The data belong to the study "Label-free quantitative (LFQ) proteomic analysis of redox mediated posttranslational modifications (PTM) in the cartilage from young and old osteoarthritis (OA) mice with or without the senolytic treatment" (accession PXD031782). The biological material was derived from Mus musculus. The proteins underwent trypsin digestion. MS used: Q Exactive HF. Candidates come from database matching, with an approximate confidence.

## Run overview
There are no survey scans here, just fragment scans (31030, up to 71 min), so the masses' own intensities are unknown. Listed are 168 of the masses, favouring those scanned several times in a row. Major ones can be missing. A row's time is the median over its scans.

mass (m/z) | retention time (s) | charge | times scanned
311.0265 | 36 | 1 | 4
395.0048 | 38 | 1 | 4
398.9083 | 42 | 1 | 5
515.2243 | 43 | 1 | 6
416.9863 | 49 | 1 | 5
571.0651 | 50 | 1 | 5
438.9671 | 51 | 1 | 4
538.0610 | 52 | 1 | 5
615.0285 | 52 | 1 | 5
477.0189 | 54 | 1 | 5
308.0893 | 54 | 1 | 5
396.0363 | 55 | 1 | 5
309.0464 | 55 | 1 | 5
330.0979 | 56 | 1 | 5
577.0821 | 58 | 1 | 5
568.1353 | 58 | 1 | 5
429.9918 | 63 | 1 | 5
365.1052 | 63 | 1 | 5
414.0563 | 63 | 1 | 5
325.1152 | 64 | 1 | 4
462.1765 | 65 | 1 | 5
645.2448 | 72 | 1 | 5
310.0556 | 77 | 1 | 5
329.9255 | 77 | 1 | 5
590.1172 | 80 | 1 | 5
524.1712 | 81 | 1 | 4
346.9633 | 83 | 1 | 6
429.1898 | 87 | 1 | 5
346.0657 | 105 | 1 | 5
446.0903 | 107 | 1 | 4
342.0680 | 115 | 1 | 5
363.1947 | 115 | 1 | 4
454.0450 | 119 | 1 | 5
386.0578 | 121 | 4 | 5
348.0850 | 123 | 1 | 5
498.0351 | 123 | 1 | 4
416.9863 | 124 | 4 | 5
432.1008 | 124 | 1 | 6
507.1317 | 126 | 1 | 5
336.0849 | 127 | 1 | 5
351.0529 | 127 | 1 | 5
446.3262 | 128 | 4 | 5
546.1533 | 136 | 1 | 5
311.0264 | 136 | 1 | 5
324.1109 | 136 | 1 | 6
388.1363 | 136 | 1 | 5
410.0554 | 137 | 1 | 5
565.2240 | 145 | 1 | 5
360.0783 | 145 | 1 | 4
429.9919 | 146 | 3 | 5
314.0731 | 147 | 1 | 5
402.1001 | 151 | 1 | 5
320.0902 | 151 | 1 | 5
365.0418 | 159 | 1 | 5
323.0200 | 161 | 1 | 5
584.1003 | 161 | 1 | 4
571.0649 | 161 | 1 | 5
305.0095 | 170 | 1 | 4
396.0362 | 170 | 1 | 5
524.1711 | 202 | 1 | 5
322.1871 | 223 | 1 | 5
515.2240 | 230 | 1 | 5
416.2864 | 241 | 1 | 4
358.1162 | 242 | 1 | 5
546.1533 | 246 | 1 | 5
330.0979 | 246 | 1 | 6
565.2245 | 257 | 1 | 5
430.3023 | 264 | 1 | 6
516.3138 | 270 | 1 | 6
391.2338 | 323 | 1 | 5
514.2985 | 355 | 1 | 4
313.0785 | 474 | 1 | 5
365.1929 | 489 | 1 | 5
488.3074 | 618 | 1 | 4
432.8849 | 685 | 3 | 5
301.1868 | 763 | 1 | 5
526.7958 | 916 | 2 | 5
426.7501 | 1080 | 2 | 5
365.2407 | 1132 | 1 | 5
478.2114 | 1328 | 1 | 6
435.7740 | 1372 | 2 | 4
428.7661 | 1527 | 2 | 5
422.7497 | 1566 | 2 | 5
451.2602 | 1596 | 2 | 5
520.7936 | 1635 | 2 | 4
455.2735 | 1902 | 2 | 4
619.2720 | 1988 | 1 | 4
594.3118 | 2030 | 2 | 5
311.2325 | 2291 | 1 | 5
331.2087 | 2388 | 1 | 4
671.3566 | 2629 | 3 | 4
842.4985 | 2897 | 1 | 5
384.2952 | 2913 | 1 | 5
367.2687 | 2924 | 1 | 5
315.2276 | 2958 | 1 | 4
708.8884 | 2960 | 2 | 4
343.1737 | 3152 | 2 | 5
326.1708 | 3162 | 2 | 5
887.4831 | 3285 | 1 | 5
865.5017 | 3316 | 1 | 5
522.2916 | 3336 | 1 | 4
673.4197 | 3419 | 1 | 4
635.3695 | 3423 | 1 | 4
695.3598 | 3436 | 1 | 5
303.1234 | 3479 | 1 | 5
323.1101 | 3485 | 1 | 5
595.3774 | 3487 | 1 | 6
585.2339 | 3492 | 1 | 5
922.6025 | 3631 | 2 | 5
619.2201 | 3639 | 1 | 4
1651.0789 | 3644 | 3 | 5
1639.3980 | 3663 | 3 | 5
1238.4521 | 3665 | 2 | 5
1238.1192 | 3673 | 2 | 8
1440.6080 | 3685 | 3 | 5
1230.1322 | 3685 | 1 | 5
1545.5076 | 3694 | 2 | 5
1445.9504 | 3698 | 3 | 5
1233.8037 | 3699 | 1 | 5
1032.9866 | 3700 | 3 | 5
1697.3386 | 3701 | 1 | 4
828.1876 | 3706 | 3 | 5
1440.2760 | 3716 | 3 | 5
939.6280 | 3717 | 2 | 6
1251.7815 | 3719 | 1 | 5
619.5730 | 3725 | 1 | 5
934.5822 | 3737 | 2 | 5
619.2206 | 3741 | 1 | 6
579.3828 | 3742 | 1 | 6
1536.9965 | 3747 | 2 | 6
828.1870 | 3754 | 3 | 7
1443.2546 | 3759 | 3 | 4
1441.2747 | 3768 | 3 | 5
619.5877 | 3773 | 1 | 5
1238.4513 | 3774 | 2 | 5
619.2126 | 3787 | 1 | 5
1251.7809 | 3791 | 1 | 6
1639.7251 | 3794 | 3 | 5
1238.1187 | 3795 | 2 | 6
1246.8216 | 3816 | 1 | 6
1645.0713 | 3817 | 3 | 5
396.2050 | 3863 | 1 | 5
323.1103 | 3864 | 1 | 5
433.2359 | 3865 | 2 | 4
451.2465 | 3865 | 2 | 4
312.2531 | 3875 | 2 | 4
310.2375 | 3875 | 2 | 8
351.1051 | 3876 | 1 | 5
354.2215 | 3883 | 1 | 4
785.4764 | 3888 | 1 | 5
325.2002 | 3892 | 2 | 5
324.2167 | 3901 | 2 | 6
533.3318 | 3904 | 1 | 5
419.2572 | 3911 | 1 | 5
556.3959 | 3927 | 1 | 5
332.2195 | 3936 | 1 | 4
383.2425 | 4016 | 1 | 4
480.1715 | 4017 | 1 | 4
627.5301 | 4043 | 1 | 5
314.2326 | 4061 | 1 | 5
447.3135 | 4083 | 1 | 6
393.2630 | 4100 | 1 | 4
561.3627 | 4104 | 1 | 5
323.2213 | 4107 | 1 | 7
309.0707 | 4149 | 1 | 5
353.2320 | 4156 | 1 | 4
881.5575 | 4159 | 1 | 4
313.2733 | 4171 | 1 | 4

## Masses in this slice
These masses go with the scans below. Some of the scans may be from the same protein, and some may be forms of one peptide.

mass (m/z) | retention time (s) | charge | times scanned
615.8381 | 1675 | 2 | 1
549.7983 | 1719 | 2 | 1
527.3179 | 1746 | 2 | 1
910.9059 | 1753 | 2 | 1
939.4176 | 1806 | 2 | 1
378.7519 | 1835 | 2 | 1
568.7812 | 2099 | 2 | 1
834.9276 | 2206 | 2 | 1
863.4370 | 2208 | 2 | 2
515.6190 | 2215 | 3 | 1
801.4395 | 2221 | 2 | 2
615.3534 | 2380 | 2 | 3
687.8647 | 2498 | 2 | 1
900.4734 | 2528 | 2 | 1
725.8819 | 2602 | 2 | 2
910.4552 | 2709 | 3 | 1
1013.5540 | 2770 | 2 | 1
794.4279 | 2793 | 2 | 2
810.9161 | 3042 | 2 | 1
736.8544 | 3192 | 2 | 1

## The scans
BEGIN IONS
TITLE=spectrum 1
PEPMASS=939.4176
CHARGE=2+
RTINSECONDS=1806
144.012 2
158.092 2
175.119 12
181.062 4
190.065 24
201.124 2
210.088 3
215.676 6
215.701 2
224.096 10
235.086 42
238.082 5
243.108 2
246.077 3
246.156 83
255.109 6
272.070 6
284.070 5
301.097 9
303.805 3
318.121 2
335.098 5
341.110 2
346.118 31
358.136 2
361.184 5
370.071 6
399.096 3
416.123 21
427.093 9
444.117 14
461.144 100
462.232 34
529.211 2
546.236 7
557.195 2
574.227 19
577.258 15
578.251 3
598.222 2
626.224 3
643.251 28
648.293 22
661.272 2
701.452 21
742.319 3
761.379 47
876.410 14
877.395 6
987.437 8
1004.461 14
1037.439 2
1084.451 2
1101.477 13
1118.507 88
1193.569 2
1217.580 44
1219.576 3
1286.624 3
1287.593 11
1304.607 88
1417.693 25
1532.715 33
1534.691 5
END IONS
Candidate: (+57.02)-C(+57.02)QDLSVNQDLADTDAR, probability 60%; else another sequence or form, probability 40%
Protein: Annexin A1 (Anxa1, P10107), if the peptide is right
Marked peaks:
175.119 → y1
246.156 → y2
361.184 → y3
462.232 → y4
577.258 → y5
648.293 → y6
761.379 → y7
876.410 → y8
1004.461 → y9
1118.507 → y10
1217.580 → y11
1304.607 → y12
1417.693 → y13
1532.715 → y14
346.118 → b2
461.144 → b3
574.227 → b4
158.092 → y1-NH3
987.437 → y9-NH3
1101.477 → y10-NH3
1287.593 → y12-NH3
444.117 → b3-NH3
557.195 → b4-NH3
643.251 → b5-H2O
742.319 → b6-H2O
190.065 → a1
318.121 → a2
546.236 → a4
201.124 → int LS
243.108 → int NQ
358.136 → int NQD

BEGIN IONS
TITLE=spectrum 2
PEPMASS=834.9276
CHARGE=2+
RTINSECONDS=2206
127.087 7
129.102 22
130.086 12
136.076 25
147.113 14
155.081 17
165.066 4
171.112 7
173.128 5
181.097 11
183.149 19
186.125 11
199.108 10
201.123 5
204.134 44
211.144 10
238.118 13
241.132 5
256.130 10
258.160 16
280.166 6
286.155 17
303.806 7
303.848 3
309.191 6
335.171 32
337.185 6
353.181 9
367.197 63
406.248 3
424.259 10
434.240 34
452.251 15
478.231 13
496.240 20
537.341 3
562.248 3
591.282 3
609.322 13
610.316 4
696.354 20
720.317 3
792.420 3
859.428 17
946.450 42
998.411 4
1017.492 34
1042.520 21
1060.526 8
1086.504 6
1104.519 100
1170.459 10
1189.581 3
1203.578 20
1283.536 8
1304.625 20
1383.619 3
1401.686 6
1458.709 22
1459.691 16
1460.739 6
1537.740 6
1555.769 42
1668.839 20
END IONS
Candidate: LPGPTVSASYSLEYGK, probability 99%
Protein: Adenine phosphoribosyltransferase (Aprt, P08030)
Marked peaks:
147.113 → y1
204.134 → y2
367.197 → y3
496.240 → y4
609.322 → y5
696.354 → y6
859.428 → y7
946.450 → y8
1017.492 → y9
1104.519 → y10
1203.578 → y11
1304.625 → y12
1401.686 → y13
1458.709 → y14
1555.769 → y15
211.144 → b2
1060.526 → b11
129.102 → y1-H2O
130.086 → y1-NH3
186.125 → y2-H2O
478.231 → y4-H2O
1086.504 → y10-H2O
1537.740 → y15-H2O
792.420 → b9-H2O
1042.520 → b11-H2O
183.149 → a2
1668.839 → precursor
127.087 → int PG-CO
155.081 → int PG
171.112 → int PT-CO
173.128 → int TV-CO
181.097 → int PT-H2O
199.108 → int PT
201.123 → int TV
238.118 → int GPT-H2O
256.130 → int GPT
353.181 → int PGPT
452.251 → int PGPTV
136.076 → immonium Y

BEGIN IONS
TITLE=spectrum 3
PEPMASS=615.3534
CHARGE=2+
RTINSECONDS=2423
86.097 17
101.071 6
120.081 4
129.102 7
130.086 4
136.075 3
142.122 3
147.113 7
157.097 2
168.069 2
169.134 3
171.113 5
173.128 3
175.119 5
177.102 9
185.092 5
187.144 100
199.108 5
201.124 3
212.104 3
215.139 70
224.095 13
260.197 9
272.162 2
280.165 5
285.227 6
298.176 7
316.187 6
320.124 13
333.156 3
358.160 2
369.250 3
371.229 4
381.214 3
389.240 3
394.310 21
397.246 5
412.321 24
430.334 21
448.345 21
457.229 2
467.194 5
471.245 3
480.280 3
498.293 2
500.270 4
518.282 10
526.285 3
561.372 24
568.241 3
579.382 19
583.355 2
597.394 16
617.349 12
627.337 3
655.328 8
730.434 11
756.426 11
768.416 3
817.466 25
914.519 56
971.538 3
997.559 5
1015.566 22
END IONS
Candidate: TITPSLVEELK, probability 99%
Protein: Serine protease HTRA3 (Htra3, Q9D236)
Marked peaks:
147.113 → y1
260.197 → y2
389.240 → y3
518.282 → y4
617.349 → y5
730.434 → y6
817.466 → y7
914.519 → y8
1015.566 → y9
215.139 → b2
316.187 → b3
500.270 → b5
129.102 → y1-H2O
130.086 → y1-NH3
371.229 → y3-H2O
997.559 → y9-H2O
298.176 → b3-H2O
187.144 → a2
157.097 → int PS-CO
171.113 → int TP-CO
173.128 → int SL-CO
185.092 → int PS
199.108 → int TP
201.124 → int SL
358.160 → int VEE
397.246 → int PSLV
471.245 → int LVEE
526.285 → int PSLVE
655.328 → int PSLVEE
86.097 → immonium L/I

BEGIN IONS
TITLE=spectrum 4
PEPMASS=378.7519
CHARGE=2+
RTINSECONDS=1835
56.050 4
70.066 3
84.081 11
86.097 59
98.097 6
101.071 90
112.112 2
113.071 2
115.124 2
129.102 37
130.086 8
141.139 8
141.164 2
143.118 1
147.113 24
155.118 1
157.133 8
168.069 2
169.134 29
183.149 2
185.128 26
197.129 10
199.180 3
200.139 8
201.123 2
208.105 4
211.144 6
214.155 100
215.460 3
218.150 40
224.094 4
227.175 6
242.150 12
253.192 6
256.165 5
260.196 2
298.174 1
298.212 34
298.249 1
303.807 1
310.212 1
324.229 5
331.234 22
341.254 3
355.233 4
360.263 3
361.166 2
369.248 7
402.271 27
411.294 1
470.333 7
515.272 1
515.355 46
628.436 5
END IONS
Candidate: (+57.02)-ALLALAK, probability 90%
Protein: Annexin A1 (Anxa1, P10107) (or a close relative)
Marked peaks:
147.113 → y1
218.150 → y2
331.234 → y3
402.271 → y4
515.355 → y5
628.436 → y6
242.150 → b2
355.233 → b3
129.102 → y1-H2O
130.086 → y1-NH3
200.139 → y2-H2O
201.123 → y2-NH3
101.071 → a1
214.155 → a2
157.133 → int LA-CO
185.128 → int LA
199.180 → int LL-CO
227.175 → int LL
256.165 → int ALA
298.212 → int LLA
369.248 → int LALA
411.294 → int LLAL
84.081 → immonium K-NH3
86.097 → immonium L/I

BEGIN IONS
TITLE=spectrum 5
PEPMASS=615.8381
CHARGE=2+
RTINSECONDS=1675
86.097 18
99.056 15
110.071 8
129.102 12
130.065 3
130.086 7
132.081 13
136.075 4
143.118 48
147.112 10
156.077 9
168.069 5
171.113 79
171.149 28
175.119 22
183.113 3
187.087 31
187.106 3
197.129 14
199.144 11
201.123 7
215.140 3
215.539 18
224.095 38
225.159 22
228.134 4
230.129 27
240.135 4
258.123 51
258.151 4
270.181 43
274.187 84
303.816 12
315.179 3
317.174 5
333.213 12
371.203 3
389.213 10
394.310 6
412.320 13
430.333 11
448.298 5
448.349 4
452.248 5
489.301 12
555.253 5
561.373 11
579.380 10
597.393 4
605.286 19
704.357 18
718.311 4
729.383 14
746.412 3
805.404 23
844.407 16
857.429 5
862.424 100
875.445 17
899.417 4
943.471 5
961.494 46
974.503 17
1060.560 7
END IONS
Candidate: AVVVGTVTDDVR, probability 99%
Protein: Large ribosomal subunit protein eL18 (Rpl18, P35980)
Marked peaks:
175.119 → y1
274.187 → y2
389.213 → y3
605.286 → y5
704.357 → y6
805.404 → y7
862.424 → y8
961.494 → y9
1060.560 → y10
171.113 → b2
270.181 → b3
371.203 → y3-H2O
844.407 → y8-H2O
143.118 → a2
171.149 → int VV-CO
183.113 → int TV-H2O
199.144 → int VV
201.123 → int TV

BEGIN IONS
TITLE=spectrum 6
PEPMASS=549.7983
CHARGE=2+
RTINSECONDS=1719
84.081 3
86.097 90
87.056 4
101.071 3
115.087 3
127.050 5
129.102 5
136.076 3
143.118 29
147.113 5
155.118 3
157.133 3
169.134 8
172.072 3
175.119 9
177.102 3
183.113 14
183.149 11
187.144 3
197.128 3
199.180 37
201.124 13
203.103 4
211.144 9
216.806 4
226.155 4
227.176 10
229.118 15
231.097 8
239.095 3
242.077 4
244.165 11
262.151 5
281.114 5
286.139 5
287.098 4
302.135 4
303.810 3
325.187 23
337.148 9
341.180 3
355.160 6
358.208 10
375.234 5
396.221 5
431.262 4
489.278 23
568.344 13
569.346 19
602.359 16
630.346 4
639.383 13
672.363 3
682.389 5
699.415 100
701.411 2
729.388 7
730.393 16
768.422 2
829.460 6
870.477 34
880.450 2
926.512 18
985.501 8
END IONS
Candidate: LDGNPINLSR, probability 99%
Protein: Epiphycan (Epyc, P70186)
Marked peaks:
175.119 → y1
262.151 → y2
375.234 → y3
489.278 → y4
602.359 → y5
699.415 → y6
870.477 → y8
985.501 → y9
229.118 → b2
286.139 → b3
358.208 → y3-NH3
682.389 → y6-NH3
201.124 → a2
172.072 → int GN
183.149 → int PI-CO
211.144 → int PI
287.098 → int DGN
325.187 → int NPI
86.097 → immonium L/I
87.056 → immonium N

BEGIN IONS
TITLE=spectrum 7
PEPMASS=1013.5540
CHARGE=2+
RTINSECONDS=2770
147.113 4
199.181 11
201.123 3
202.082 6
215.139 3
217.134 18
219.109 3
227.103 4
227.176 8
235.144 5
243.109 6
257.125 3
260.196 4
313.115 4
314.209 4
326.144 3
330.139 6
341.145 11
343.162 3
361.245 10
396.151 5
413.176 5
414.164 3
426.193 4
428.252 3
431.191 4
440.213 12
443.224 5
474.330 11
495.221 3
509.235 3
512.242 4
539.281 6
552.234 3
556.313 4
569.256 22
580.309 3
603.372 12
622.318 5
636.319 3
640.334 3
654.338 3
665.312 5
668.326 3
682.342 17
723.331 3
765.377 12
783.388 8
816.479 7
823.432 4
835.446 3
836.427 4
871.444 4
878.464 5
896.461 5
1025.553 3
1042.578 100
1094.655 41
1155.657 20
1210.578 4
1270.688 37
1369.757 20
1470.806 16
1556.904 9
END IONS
Candidate: ILSNQTVDIPENVEITLK, probability 99%
Protein: Large ribosomal subunit protein uL6 (Rpl9, P51410)
Marked peaks:
147.113 → y1
260.196 → y2
361.245 → y3
474.330 → y4
603.372 → y5
816.479 → y7
1042.578 → y9
1155.657 → y10
1270.688 → y11
1369.757 → y12
1470.806 → y13
227.176 → b2
314.209 → b3
428.252 → b4
556.313 → b5
871.444 → b8
1025.553 → y9-NH3
539.281 → b5-NH3
640.334 → b6-NH3
199.181 → a2
201.123 → int LS
202.082 → int SN
215.139 → int IT
227.103 → int PE
243.109 → int NQ
330.139 → int SNQ
341.145 → int PEN
343.162 → int ENV
431.191 → int SNQT
440.213 → int PENV
443.224 → int LSNQ
569.256 → int PENVE
682.342 → int PENVEI

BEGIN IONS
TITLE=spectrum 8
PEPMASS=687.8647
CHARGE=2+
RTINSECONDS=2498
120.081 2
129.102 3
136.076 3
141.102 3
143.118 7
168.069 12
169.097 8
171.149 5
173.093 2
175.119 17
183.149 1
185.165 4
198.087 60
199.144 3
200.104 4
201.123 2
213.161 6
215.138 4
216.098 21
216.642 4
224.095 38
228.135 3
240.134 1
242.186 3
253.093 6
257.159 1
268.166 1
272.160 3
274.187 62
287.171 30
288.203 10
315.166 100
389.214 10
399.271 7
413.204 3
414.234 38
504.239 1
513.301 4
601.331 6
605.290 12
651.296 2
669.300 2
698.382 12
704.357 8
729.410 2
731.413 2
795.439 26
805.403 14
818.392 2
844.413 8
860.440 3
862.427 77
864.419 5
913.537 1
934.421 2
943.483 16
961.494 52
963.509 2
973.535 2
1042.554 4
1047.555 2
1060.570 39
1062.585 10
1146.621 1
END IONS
Against scan 5, the neutral mass is about 144.05 Da heavier. The peaks in common include that scan's y2, y3, y5, y6, y7, y8, y9 and y10. Moved by the same mass: that scan's b2 to 315.166 (b3 here), b3 to 414.234 (b4 here).
Candidate: (+43.01)-TAVVVGTVTDDVR, probability 90%
Protein: Large ribosomal subunit protein eL18 (Rpl18, P35980)
Marked peaks:
175.119 → y1
274.187 → y2
389.214 → y3
504.239 → y4
605.290 → y5
704.357 → y6
805.403 → y7
862.427 → y8
961.494 → y9
1060.570 → y10
216.098 → b2
315.166 → b3
414.234 → b4
513.301 → b5
257.159 → y2-NH3
844.413 → y8-H2O
943.483 → y9-H2O
1042.554 → y10-H2O
198.087 → b2-H2O
287.171 → a3
171.149 → int VV-CO
199.144 → int VV
201.123 → int TV

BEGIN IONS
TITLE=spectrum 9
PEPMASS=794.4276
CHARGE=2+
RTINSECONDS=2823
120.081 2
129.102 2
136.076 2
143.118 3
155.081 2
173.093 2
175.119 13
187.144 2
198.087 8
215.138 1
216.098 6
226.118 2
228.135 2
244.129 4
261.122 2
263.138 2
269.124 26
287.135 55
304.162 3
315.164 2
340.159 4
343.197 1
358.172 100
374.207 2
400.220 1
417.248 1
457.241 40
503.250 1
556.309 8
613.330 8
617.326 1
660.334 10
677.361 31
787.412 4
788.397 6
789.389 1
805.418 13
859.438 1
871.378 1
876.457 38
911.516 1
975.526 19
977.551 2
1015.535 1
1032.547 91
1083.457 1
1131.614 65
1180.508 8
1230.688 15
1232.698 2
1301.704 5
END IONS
Candidate: (+43.01)-ATAAVVGVAQPYLER, probability 90%
Protein: Cartilage intermediate layer protein 2 (Cilp2, D3Z7H8)
Marked peaks:
175.119 → y1
304.162 → y2
417.248 → y3
677.361 → y5
805.418 → y6
876.457 → y7
975.526 → y8
1032.547 → y9
1131.614 → y10
1230.688 → y11
216.098 → b2
287.135 → b3
358.172 → b4
457.241 → b5
556.309 → b6
613.330 → b7
400.220 → y3-NH3
660.334 → y5-NH3
787.412 → y6-H2O
788.397 → y6-NH3
859.438 → y7-NH3
198.087 → b2-H2O
269.124 → b3-H2O
340.159 → b4-H2O
155.081 → int TA-H2O
173.093 → int TA
226.118 → int QP
228.135 → int GVA
244.129 → int TAA
261.122 → int PY
343.197 → int TAAV
374.207 → int PYL
503.250 → int PYLE
136.076 → immonium Y

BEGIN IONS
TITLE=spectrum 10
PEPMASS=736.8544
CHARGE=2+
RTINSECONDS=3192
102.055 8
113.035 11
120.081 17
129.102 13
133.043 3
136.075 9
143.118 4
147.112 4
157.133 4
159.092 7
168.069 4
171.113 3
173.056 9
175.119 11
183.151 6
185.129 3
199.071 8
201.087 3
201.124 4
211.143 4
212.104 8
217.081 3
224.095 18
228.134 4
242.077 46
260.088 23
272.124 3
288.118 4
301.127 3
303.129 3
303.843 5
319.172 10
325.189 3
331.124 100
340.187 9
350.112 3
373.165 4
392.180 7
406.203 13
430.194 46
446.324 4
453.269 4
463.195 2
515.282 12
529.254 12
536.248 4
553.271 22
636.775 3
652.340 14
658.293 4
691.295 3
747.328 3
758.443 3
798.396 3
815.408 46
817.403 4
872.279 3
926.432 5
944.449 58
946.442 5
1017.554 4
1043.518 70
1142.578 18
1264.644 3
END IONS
Candidate: (+43.01)-SEAVVEYVFSGSR, probability 90%
Protein: Staphylococcal nuclease domain-containing protein 1 (Snd1, Q78PY7)
Marked peaks:
175.119 → y1
319.172 → y3
406.203 → y4
553.271 → y5
652.340 → y6
815.408 → y7
944.449 → y8
1043.518 → y9
1142.578 → y10
260.088 → b2
331.124 → b3
430.194 → b4
529.254 → b5
658.293 → b6
536.248 → y5-NH3
926.432 → y8-H2O
242.077 → b2-H2O
303.129 → a3
143.118 → int AV-CO
171.113 → int AV
201.087 → int EA
392.180 → int VEY
102.055 → immonium E
120.081 → immonium F
136.075 → immonium Y

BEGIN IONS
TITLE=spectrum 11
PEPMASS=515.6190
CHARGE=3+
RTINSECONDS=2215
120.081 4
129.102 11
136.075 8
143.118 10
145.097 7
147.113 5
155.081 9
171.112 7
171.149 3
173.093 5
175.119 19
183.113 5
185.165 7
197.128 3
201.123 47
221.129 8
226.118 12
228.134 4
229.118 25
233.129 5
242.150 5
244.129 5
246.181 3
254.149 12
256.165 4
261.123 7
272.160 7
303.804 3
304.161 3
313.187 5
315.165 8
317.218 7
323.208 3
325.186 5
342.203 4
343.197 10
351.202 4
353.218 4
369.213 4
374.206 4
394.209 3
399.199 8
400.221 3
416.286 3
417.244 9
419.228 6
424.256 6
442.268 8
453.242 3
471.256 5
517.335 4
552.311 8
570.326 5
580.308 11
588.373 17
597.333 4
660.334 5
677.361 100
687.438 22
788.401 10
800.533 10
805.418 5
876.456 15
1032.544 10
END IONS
Against scan 9, this peptide measures about 43.01 Da lighter. Shared peaks include scan 9's y1, y2, y3, y5, y6, y7 and y9. Shifted by that mass: scan 9's b2 to 173.093, b3 to 244.129, b4 to 315.165, b7 to 570.326.
Candidate: ATAAVVGVAQPYLER, probability 99%
Protein: Cartilage intermediate layer protein 2 (Cilp2, D3Z7H8)
Marked peaks:
175.119 → y1
304.161 → y2
417.244 → y3
580.308 → y4
677.361 → y5
805.418 → y6
876.456 → y7
1032.544 → y9
173.093 → b2
244.129 → b3
315.165 → b4
570.326 → b7
400.221 → y3-NH3
660.334 → y5-NH3
394.209 → y6-H2O 2+
155.081 → b2-H2O
226.118 → b3-H2O
552.311 → b7-H2O
145.097 → a2
143.118 → int AV-CO
171.112 → int AV
228.134 → int GVA
233.129 → int PY-CO
242.150 → int AAV
256.165 → int VVG
261.123 → int PY
343.197 → int TAAV
374.206 → int PYL
136.075 → immonium Y

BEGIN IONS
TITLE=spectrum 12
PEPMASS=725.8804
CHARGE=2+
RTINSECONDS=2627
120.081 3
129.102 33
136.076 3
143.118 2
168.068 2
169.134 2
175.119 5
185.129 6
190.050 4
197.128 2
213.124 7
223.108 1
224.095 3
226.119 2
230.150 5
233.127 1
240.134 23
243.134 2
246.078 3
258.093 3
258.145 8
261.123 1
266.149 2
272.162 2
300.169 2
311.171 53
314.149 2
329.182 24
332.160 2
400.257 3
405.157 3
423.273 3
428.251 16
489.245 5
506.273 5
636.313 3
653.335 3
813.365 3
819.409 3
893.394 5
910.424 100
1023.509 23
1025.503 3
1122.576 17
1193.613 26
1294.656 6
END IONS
Candidate: (+57.02)-VTAVIPC(+57.02)FPYAR, probability 90%
Protein: Ribose-phosphate pyrophosphokinase 1 (Prps1, Q9D7G0) (or a close relative)
Marked peaks:
175.119 → y1
506.273 → y4
653.335 → y5
813.365 → y6
910.424 → y7
1023.509 → y8
1122.576 → y9
1193.613 → y10
1294.656 → y11
258.145 → b2
329.182 → b3
428.251 → b4
489.245 → y4-NH3
636.313 → y5-NH3
893.394 → y7-NH3
240.134 → b2-H2O
311.171 → b3-H2O
129.102 → a1
230.150 → a2
400.257 → a4
233.127 → int PY-CO
261.123 → int PY
272.162 → int TAV
332.160 → int PYA
405.157 → int PC(+57.02)F
120.081 → immonium F
136.076 → immonium Y

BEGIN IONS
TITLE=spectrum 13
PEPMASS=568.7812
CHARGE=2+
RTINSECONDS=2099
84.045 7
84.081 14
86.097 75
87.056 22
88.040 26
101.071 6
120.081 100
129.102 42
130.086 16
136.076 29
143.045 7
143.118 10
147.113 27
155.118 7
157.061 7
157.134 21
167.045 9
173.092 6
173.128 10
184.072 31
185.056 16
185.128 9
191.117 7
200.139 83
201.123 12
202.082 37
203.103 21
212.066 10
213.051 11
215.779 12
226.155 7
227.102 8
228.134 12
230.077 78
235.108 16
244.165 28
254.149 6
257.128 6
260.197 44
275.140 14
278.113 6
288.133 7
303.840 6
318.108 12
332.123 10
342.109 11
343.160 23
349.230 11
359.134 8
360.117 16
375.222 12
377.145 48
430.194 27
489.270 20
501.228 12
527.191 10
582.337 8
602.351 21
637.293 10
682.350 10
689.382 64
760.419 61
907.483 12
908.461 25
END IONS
Candidate: NDFASLNDLK, probability 99%
Protein: Epiphycan (Epyc, P70186)
Marked peaks:
147.113 → y1
260.197 → y2
375.222 → y3
489.270 → y4
602.351 → y5
689.382 → y6
760.419 → y7
907.483 → y8
230.077 → b2
377.145 → b3
129.102 → y1-H2O
130.086 → y1-NH3
212.066 → b2-H2O
213.051 → b2-NH3
359.134 → b3-H2O
360.117 → b3-NH3
87.056 → a1
202.082 → a2
173.128 → int SL-CO
200.139 → int LN-CO
201.123 → int SL
228.134 → int LN
343.160 → int LND
430.194 → int SLND
84.081 → immonium K-NH3
86.097 → immonium L/I
88.040 → immonium D
120.081 → immonium F

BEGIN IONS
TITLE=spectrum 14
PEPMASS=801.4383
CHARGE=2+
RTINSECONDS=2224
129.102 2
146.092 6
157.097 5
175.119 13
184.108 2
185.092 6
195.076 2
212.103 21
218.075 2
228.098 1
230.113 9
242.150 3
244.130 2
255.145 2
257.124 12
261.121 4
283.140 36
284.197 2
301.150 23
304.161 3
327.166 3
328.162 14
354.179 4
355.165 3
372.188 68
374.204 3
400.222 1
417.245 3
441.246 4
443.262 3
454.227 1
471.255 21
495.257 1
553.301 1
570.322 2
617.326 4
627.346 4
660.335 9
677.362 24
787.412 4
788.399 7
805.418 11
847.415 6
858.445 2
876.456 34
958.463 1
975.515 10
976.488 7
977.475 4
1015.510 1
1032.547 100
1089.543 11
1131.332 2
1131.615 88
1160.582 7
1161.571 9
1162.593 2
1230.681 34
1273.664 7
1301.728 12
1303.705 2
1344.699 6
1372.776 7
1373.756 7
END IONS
Compared with scan 11, this peptide measures about 57.03 Da heavier. Shared peaks include scan 11's y1, y2, y3, y5, y6, y7 and y9. Moved by the same mass: that scan's b2 to 230.113, b3 to 301.150, b4 to 372.188, b7 to 627.346.
Candidate: (+57.02)-ATAAVVGVAQPYLER, probability 60%; else another sequence or form, probability 40%
Protein: Cartilage intermediate layer protein 2 (Cilp2, D3Z7H8), if the peptide is right
Marked peaks:
175.119 → y1
304.161 → y2
417.245 → y3
677.362 → y5
805.418 → y6
876.456 → y7
1032.547 → y9
1131.615 → y10
1230.681 → y11
1301.728 → y12
230.113 → b2
301.150 → b3
372.188 → b4
471.255 → b5
570.322 → b6
627.346 → b7
400.222 → y3-NH3
660.335 → y5-NH3
787.412 → y6-H2O
788.399 → y6-NH3
858.445 → y7-H2O
212.103 → b2-H2O
283.140 → b3-H2O
354.179 → b4-H2O
443.262 → a5
129.102 → int VG-CO
157.097 → int VG
242.150 → int AAV
244.130 → int TAA
261.121 → int PY

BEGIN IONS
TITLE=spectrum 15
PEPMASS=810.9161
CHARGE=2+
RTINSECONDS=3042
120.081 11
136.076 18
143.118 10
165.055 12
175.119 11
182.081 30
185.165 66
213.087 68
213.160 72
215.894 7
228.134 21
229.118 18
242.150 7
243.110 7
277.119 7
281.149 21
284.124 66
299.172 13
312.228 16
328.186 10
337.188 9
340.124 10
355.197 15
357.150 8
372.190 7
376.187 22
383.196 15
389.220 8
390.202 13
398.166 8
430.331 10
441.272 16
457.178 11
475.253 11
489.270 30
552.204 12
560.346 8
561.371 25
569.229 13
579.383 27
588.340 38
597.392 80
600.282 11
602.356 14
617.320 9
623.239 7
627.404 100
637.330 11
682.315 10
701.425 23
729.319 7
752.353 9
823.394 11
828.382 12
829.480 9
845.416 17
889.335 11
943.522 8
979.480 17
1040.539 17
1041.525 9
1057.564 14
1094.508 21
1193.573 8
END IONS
Candidate: IVVEFLQNNPDAVY, probability 99%
Protein: DNA (cytosine-5)-methyltransferase 1 (Dnmt1, P13864)
Marked peaks:
182.081 → y1
281.149 → y2
213.160 → b2
312.228 → b3
441.272 → b4
588.340 → b5
701.425 → b6
829.480 → b7
943.522 → b8
1057.564 → b9
1040.539 → b9-NH3
185.165 → a2
560.346 → a5
284.124 → int PDA
328.186 → int VVE
357.150 → int QNN
372.190 → int EFL-H2O
376.187 → int VEF
389.220 → int FLQ
390.202 → int EFL
398.166 → int NPDA
475.253 → int VVEF
489.270 → int VEFL
120.081 → immonium F
136.076 → immonium Y

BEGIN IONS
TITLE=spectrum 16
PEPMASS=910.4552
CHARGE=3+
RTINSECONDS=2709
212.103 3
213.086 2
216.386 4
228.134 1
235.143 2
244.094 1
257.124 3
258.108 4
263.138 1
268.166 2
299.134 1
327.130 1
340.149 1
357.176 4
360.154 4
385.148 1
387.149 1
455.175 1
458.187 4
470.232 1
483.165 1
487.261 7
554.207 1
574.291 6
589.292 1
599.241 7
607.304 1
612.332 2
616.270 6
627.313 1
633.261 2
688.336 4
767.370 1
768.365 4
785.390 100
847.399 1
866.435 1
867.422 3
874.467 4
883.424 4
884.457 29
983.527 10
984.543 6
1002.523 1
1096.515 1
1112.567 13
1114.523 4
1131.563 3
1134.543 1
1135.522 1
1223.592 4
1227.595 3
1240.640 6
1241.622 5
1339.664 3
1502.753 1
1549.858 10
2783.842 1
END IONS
Candidate: AANPDFPAVSSGIYVQEVVPNSPSQR, probability 99%
Protein: Serine protease HTRA3 (Htra3, Q9D236)
Marked peaks:
487.261 → y4
574.291 → y5
688.336 → y6
785.390 → y7
884.457 → y8
983.527 → y9
1112.567 → y10
1240.640 → y11
1502.753 → y13
257.124 → b3
616.270 → b6
883.424 → b9
1114.523 → b12
1227.595 → b13
470.232 → y4-NH3
767.370 → y7-H2O
768.365 → y7-NH3
866.435 → y8-H2O
867.422 → y8-NH3
1223.592 → y11-NH3
599.241 → b6-NH3
1096.515 → b12-H2O
212.103 → int NP
213.086 → int PD
228.134 → int VQ
235.143 → int YV-CO
258.108 → int QE
263.138 → int YV
268.166 → int PAV
299.134 → int PNS
327.130 → int NPD
357.176 → int VQE
360.154 → int PDF
627.313 → int PDFPAV

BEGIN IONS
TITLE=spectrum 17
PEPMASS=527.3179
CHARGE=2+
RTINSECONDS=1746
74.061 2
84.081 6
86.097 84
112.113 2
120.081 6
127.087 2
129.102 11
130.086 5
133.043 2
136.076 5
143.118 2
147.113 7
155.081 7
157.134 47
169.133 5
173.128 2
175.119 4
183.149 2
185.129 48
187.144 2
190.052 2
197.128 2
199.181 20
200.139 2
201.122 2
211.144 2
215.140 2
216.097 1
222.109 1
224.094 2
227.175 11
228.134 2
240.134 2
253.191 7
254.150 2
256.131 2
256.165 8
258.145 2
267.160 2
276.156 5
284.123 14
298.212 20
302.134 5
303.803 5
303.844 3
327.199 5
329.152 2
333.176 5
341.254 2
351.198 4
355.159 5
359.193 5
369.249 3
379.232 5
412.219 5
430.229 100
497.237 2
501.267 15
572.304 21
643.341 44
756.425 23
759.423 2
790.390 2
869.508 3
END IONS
Candidate: AIILAAAPGEK, probability 99%
Protein: DNA (cytosine-5)-methyltransferase 1 (Dnmt1, P13864)
Marked peaks:
147.113 → y1
276.156 → y2
333.176 → y3
430.229 → y4
501.267 → y5
572.304 → y6
643.341 → y7
756.425 → y8
869.508 → y9
185.129 → b2
298.212 → b3
129.102 → y1-H2O
130.086 → y1-NH3
258.145 → y2-H2O
412.219 → y4-H2O
157.134 → a2
127.087 → int PG-CO
155.081 → int PG
199.181 → int II-CO
227.175 → int II
240.134 → int AAP
256.165 → int LAA
284.123 → int PGE
355.159 → int APGE
369.249 → int ILAA
84.081 → immonium K-NH3
86.097 → immonium L/I

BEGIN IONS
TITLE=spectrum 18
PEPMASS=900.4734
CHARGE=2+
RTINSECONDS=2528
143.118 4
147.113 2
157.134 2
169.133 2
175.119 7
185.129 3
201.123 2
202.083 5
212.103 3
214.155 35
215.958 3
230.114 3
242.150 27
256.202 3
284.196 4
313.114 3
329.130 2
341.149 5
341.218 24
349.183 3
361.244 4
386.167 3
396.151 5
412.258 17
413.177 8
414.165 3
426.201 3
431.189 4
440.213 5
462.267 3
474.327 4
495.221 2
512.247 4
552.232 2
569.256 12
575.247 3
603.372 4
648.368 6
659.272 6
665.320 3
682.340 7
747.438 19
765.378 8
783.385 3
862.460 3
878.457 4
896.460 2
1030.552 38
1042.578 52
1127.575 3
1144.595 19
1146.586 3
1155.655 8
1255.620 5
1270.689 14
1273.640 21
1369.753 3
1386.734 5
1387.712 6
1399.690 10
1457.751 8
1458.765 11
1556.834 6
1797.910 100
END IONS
Compared with scan 7, the neutral mass is about 226.16 Da lighter. Recurring here: scan 7's y1, y3, y4, y5, y9, y10, y11 and y12.
Candidate: SNQTVDIPENVEITLK, probability 99%
Protein: Large ribosomal subunit protein uL6 (Rpl9, P51410)
Marked peaks:
147.113 → y1
361.244 → y3
474.327 → y4
603.372 → y5
1042.578 → y9
1155.655 → y10
1270.689 → y11
1369.753 → y12
202.083 → b2
431.189 → b4
313.114 → b3-NH3
413.177 → b4-H2O
414.165 → b4-NH3
512.247 → b5-H2O

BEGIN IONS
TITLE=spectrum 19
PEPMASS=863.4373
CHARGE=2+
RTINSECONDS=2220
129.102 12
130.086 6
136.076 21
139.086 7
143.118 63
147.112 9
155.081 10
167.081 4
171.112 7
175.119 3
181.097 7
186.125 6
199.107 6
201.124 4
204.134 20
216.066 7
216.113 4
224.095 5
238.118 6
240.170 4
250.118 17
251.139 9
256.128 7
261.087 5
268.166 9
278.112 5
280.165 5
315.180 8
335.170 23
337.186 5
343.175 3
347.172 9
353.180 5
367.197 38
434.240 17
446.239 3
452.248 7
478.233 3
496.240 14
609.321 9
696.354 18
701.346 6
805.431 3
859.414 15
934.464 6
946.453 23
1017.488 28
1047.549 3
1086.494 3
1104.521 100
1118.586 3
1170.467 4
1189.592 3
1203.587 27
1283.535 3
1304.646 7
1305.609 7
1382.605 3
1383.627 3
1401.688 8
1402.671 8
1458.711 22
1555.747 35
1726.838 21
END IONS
Compared with scan 2, this peptide measures about 57.02 Da heavier. Shared peaks include that scan's y8, y9, y10, y11, y12, y13, y14 and y15. Moved by the same mass: scan 2's b2 to 268.166.
Candidate: (+57.02)-LPGPTVSASYSLEYGK, probability 80%; else another sequence or form, probability 20%
Protein: Adenine phosphoribosyltransferase (Aprt, P08030), if the peptide is right
Marked peaks:
147.112 → y1
204.134 → y2
367.197 → y3
496.240 → y4
609.321 → y5
696.354 → y6
859.414 → y7
946.453 → y8
1017.488 → y9
1104.521 → y10
1203.587 → y11
1304.646 → y12
1401.688 → y13
701.346 → y13 2+
1458.711 → y14
1555.747 → y15
171.112 → b1
268.166 → b2
129.102 → y1-H2O
130.086 → y1-NH3
186.125 → y2-H2O
478.233 → y4-H2O
143.118 → a1
240.170 → a2
155.081 → int PG
181.097 → int PT-H2O
199.107 → int PT
201.124 → int TV
238.118 → int GPT-H2O
256.128 → int GPT
353.180 → int PGPT
452.248 → int PGPTV
136.076 → immonium Y

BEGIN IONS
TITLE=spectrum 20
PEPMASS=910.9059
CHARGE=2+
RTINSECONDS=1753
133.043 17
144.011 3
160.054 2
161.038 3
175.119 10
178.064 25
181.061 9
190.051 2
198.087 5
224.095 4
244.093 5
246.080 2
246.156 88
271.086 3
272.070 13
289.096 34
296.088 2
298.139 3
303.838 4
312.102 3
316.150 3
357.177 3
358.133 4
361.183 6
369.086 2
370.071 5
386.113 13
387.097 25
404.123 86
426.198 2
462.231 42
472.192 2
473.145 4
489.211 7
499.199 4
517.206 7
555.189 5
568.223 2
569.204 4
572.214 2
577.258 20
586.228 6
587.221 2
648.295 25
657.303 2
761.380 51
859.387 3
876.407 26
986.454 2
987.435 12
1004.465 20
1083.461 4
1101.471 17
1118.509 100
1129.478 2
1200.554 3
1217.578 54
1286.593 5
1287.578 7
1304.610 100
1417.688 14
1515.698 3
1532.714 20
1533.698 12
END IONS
Candidate: C(+57.02)QDLSVNQDLADTDAR, probability 99%
Protein: Annexin A1 (Anxa1, P10107)
Marked peaks:
175.119 → y1
246.156 → y2
361.183 → y3
462.231 → y4
577.258 → y5
648.295 → y6
761.380 → y7
876.407 → y8
1004.465 → y9
1118.509 → y10
1217.578 → y11
1304.610 → y12
1417.688 → y13
1532.714 → y14
289.096 → b2
404.123 → b3
517.206 → b4
859.387 → y8-NH3
986.454 → y9-H2O
987.435 → y9-NH3
1101.471 → y10-NH3
1200.554 → y11-NH3
1286.593 → y12-H2O
1287.578 → y12-NH3
1515.698 → y14-NH3
271.086 → b2-H2O
272.070 → b2-NH3
386.113 → b3-H2O
387.097 → b3-NH3
499.199 → b4-H2O
586.228 → b5-H2O
133.043 → a1
489.211 → a4
244.093 → int QD
298.139 → int DLS-H2O
316.150 → int DLS
357.177 → int QDL
358.133 → int NQD

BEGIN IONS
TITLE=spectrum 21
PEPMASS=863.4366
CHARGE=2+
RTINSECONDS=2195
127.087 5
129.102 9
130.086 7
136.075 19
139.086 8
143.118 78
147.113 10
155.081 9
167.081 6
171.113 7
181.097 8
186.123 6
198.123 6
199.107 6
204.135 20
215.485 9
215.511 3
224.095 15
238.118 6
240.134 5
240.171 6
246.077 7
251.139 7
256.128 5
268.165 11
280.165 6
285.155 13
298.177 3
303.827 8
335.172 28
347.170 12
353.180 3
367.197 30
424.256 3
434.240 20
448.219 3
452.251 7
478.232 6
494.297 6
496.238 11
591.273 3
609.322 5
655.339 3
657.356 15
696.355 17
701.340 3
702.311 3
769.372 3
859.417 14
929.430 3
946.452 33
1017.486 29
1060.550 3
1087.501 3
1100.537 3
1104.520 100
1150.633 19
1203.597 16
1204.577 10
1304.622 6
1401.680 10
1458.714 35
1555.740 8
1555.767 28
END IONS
Against scan 2, this peptide measures about 57.02 Da heavier. Shared peaks include scan 2's y8, y9, y10, y11, y12, y13, y14 and y15. Shifted by that mass: that scan's b2 to 268.165.
Candidate: (+57.02)-LPGPTVSASYSLEYGK, probability 80%; else another sequence or form, probability 20%
Protein: Adenine phosphoribosyltransferase (Aprt, P08030), if the peptide is right
Marked peaks:
147.113 → y1
204.135 → y2
367.197 → y3
496.238 → y4
609.322 → y5
696.355 → y6
859.417 → y7
946.452 → y8
1017.486 → y9
1104.520 → y10
1203.597 → y11
1304.622 → y12
1401.680 → y13
701.340 → y13 2+
1458.714 → y14
1555.767 → y15
171.113 → b1
268.165 → b2
129.102 → y1-H2O
130.086 → y1-NH3
186.123 → y2-H2O
478.232 → y4-H2O
929.430 → y8-NH3
1087.501 → y10-NH3
769.372 → y15-H2O 2+
143.118 → a1
240.171 → a2
127.087 → int PG-CO
155.081 → int PG
181.097 → int PT-H2O
199.107 → int PT
238.118 → int GPT-H2O
256.128 → int GPT
280.165 → int PTV-H2O
298.177 → int PTV
353.180 → int PGPT
452.251 → int PGPTV
136.075 → immonium Y

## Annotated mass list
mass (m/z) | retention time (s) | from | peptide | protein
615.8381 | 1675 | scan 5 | AVVVGTVTDDVR | Rpl18
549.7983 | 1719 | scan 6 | LDGNPINLSR | Epyc
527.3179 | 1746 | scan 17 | AIILAAAPGEK | Dnmt1
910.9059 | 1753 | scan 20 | C(+57.02)QDLSVNQDLADTDAR | Anxa1
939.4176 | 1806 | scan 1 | (+57.02)-C(+57.02)QDLSVNQDLADTDAR (uncertain) | Anxa1, if the peptide is right
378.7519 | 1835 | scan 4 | (+57.02)-ALLALAK | Anxa1 (or a close relative)
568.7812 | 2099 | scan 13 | NDFASLNDLK | Epyc
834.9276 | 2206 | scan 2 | LPGPTVSASYSLEYGK | Aprt
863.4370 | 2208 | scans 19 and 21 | (+57.02)-LPGPTVSASYSLEYGK (uncertain) | Aprt, if the peptide is right
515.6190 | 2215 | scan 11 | ATAAVVGVAQPYLER | Cilp2
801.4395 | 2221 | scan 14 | (+57.02)-ATAAVVGVAQPYLER (uncertain) | Cilp2, if the peptide is right
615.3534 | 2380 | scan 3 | TITPSLVEELK | Htra3
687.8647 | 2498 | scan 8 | (+43.01)-TAVVVGTVTDDVR | Rpl18
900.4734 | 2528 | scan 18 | SNQTVDIPENVEITLK | Rpl9
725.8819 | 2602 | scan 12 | (+57.02)-VTAVIPC(+57.02)FPYAR | Prps1 (or a close relative)
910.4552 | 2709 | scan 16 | AANPDFPAVSSGIYVQEVVPNSPSQR | Htra3
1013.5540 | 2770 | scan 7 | ILSNQTVDIPENVEITLK | Rpl9
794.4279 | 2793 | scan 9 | (+43.01)-ATAAVVGVAQPYLER | Cilp2
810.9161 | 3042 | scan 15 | IVVEFLQNNPDAVY | Dnmt1
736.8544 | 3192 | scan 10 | (+43.01)-SEAVVEYVFSGSR | Snd1

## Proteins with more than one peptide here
- Scans 3 and 16: 2 peptides of Serine protease HTRA3 (Htra3, Q9D236). These scans cover residues 369-405 of its 459 residues.
- Scans 4 and 20: 2 peptides of Annexin A1 (Anxa1, P10107). These scans cover residues 179-185 and 189-204 of its 346 residues. 1 of the peptides could also come from a close relative. Scan 1 may belong here too.
- Scans 5 and 8: 2 peptides of Large ribosomal subunit protein eL18 (Rpl18, P35980). These scans cover residues 79-91 of its 188 residues.
- Scans 6 and 13: 2 peptides of Epiphycan (Epyc, P70186). These scans cover residues 161-170 and 296-305 of its 322 residues.
- Scans 7 and 18: 2 peptides of Large ribosomal subunit protein uL6 (Rpl9, P51410). These scans cover residues 4-21 of its 192 residues.
- Scans 15 and 17: 2 peptides of DNA (cytosine-5)-methyltransferase 1 (Dnmt1, P13864). These scans cover residues 517-530 and 1316-1326 of its 1620 residues.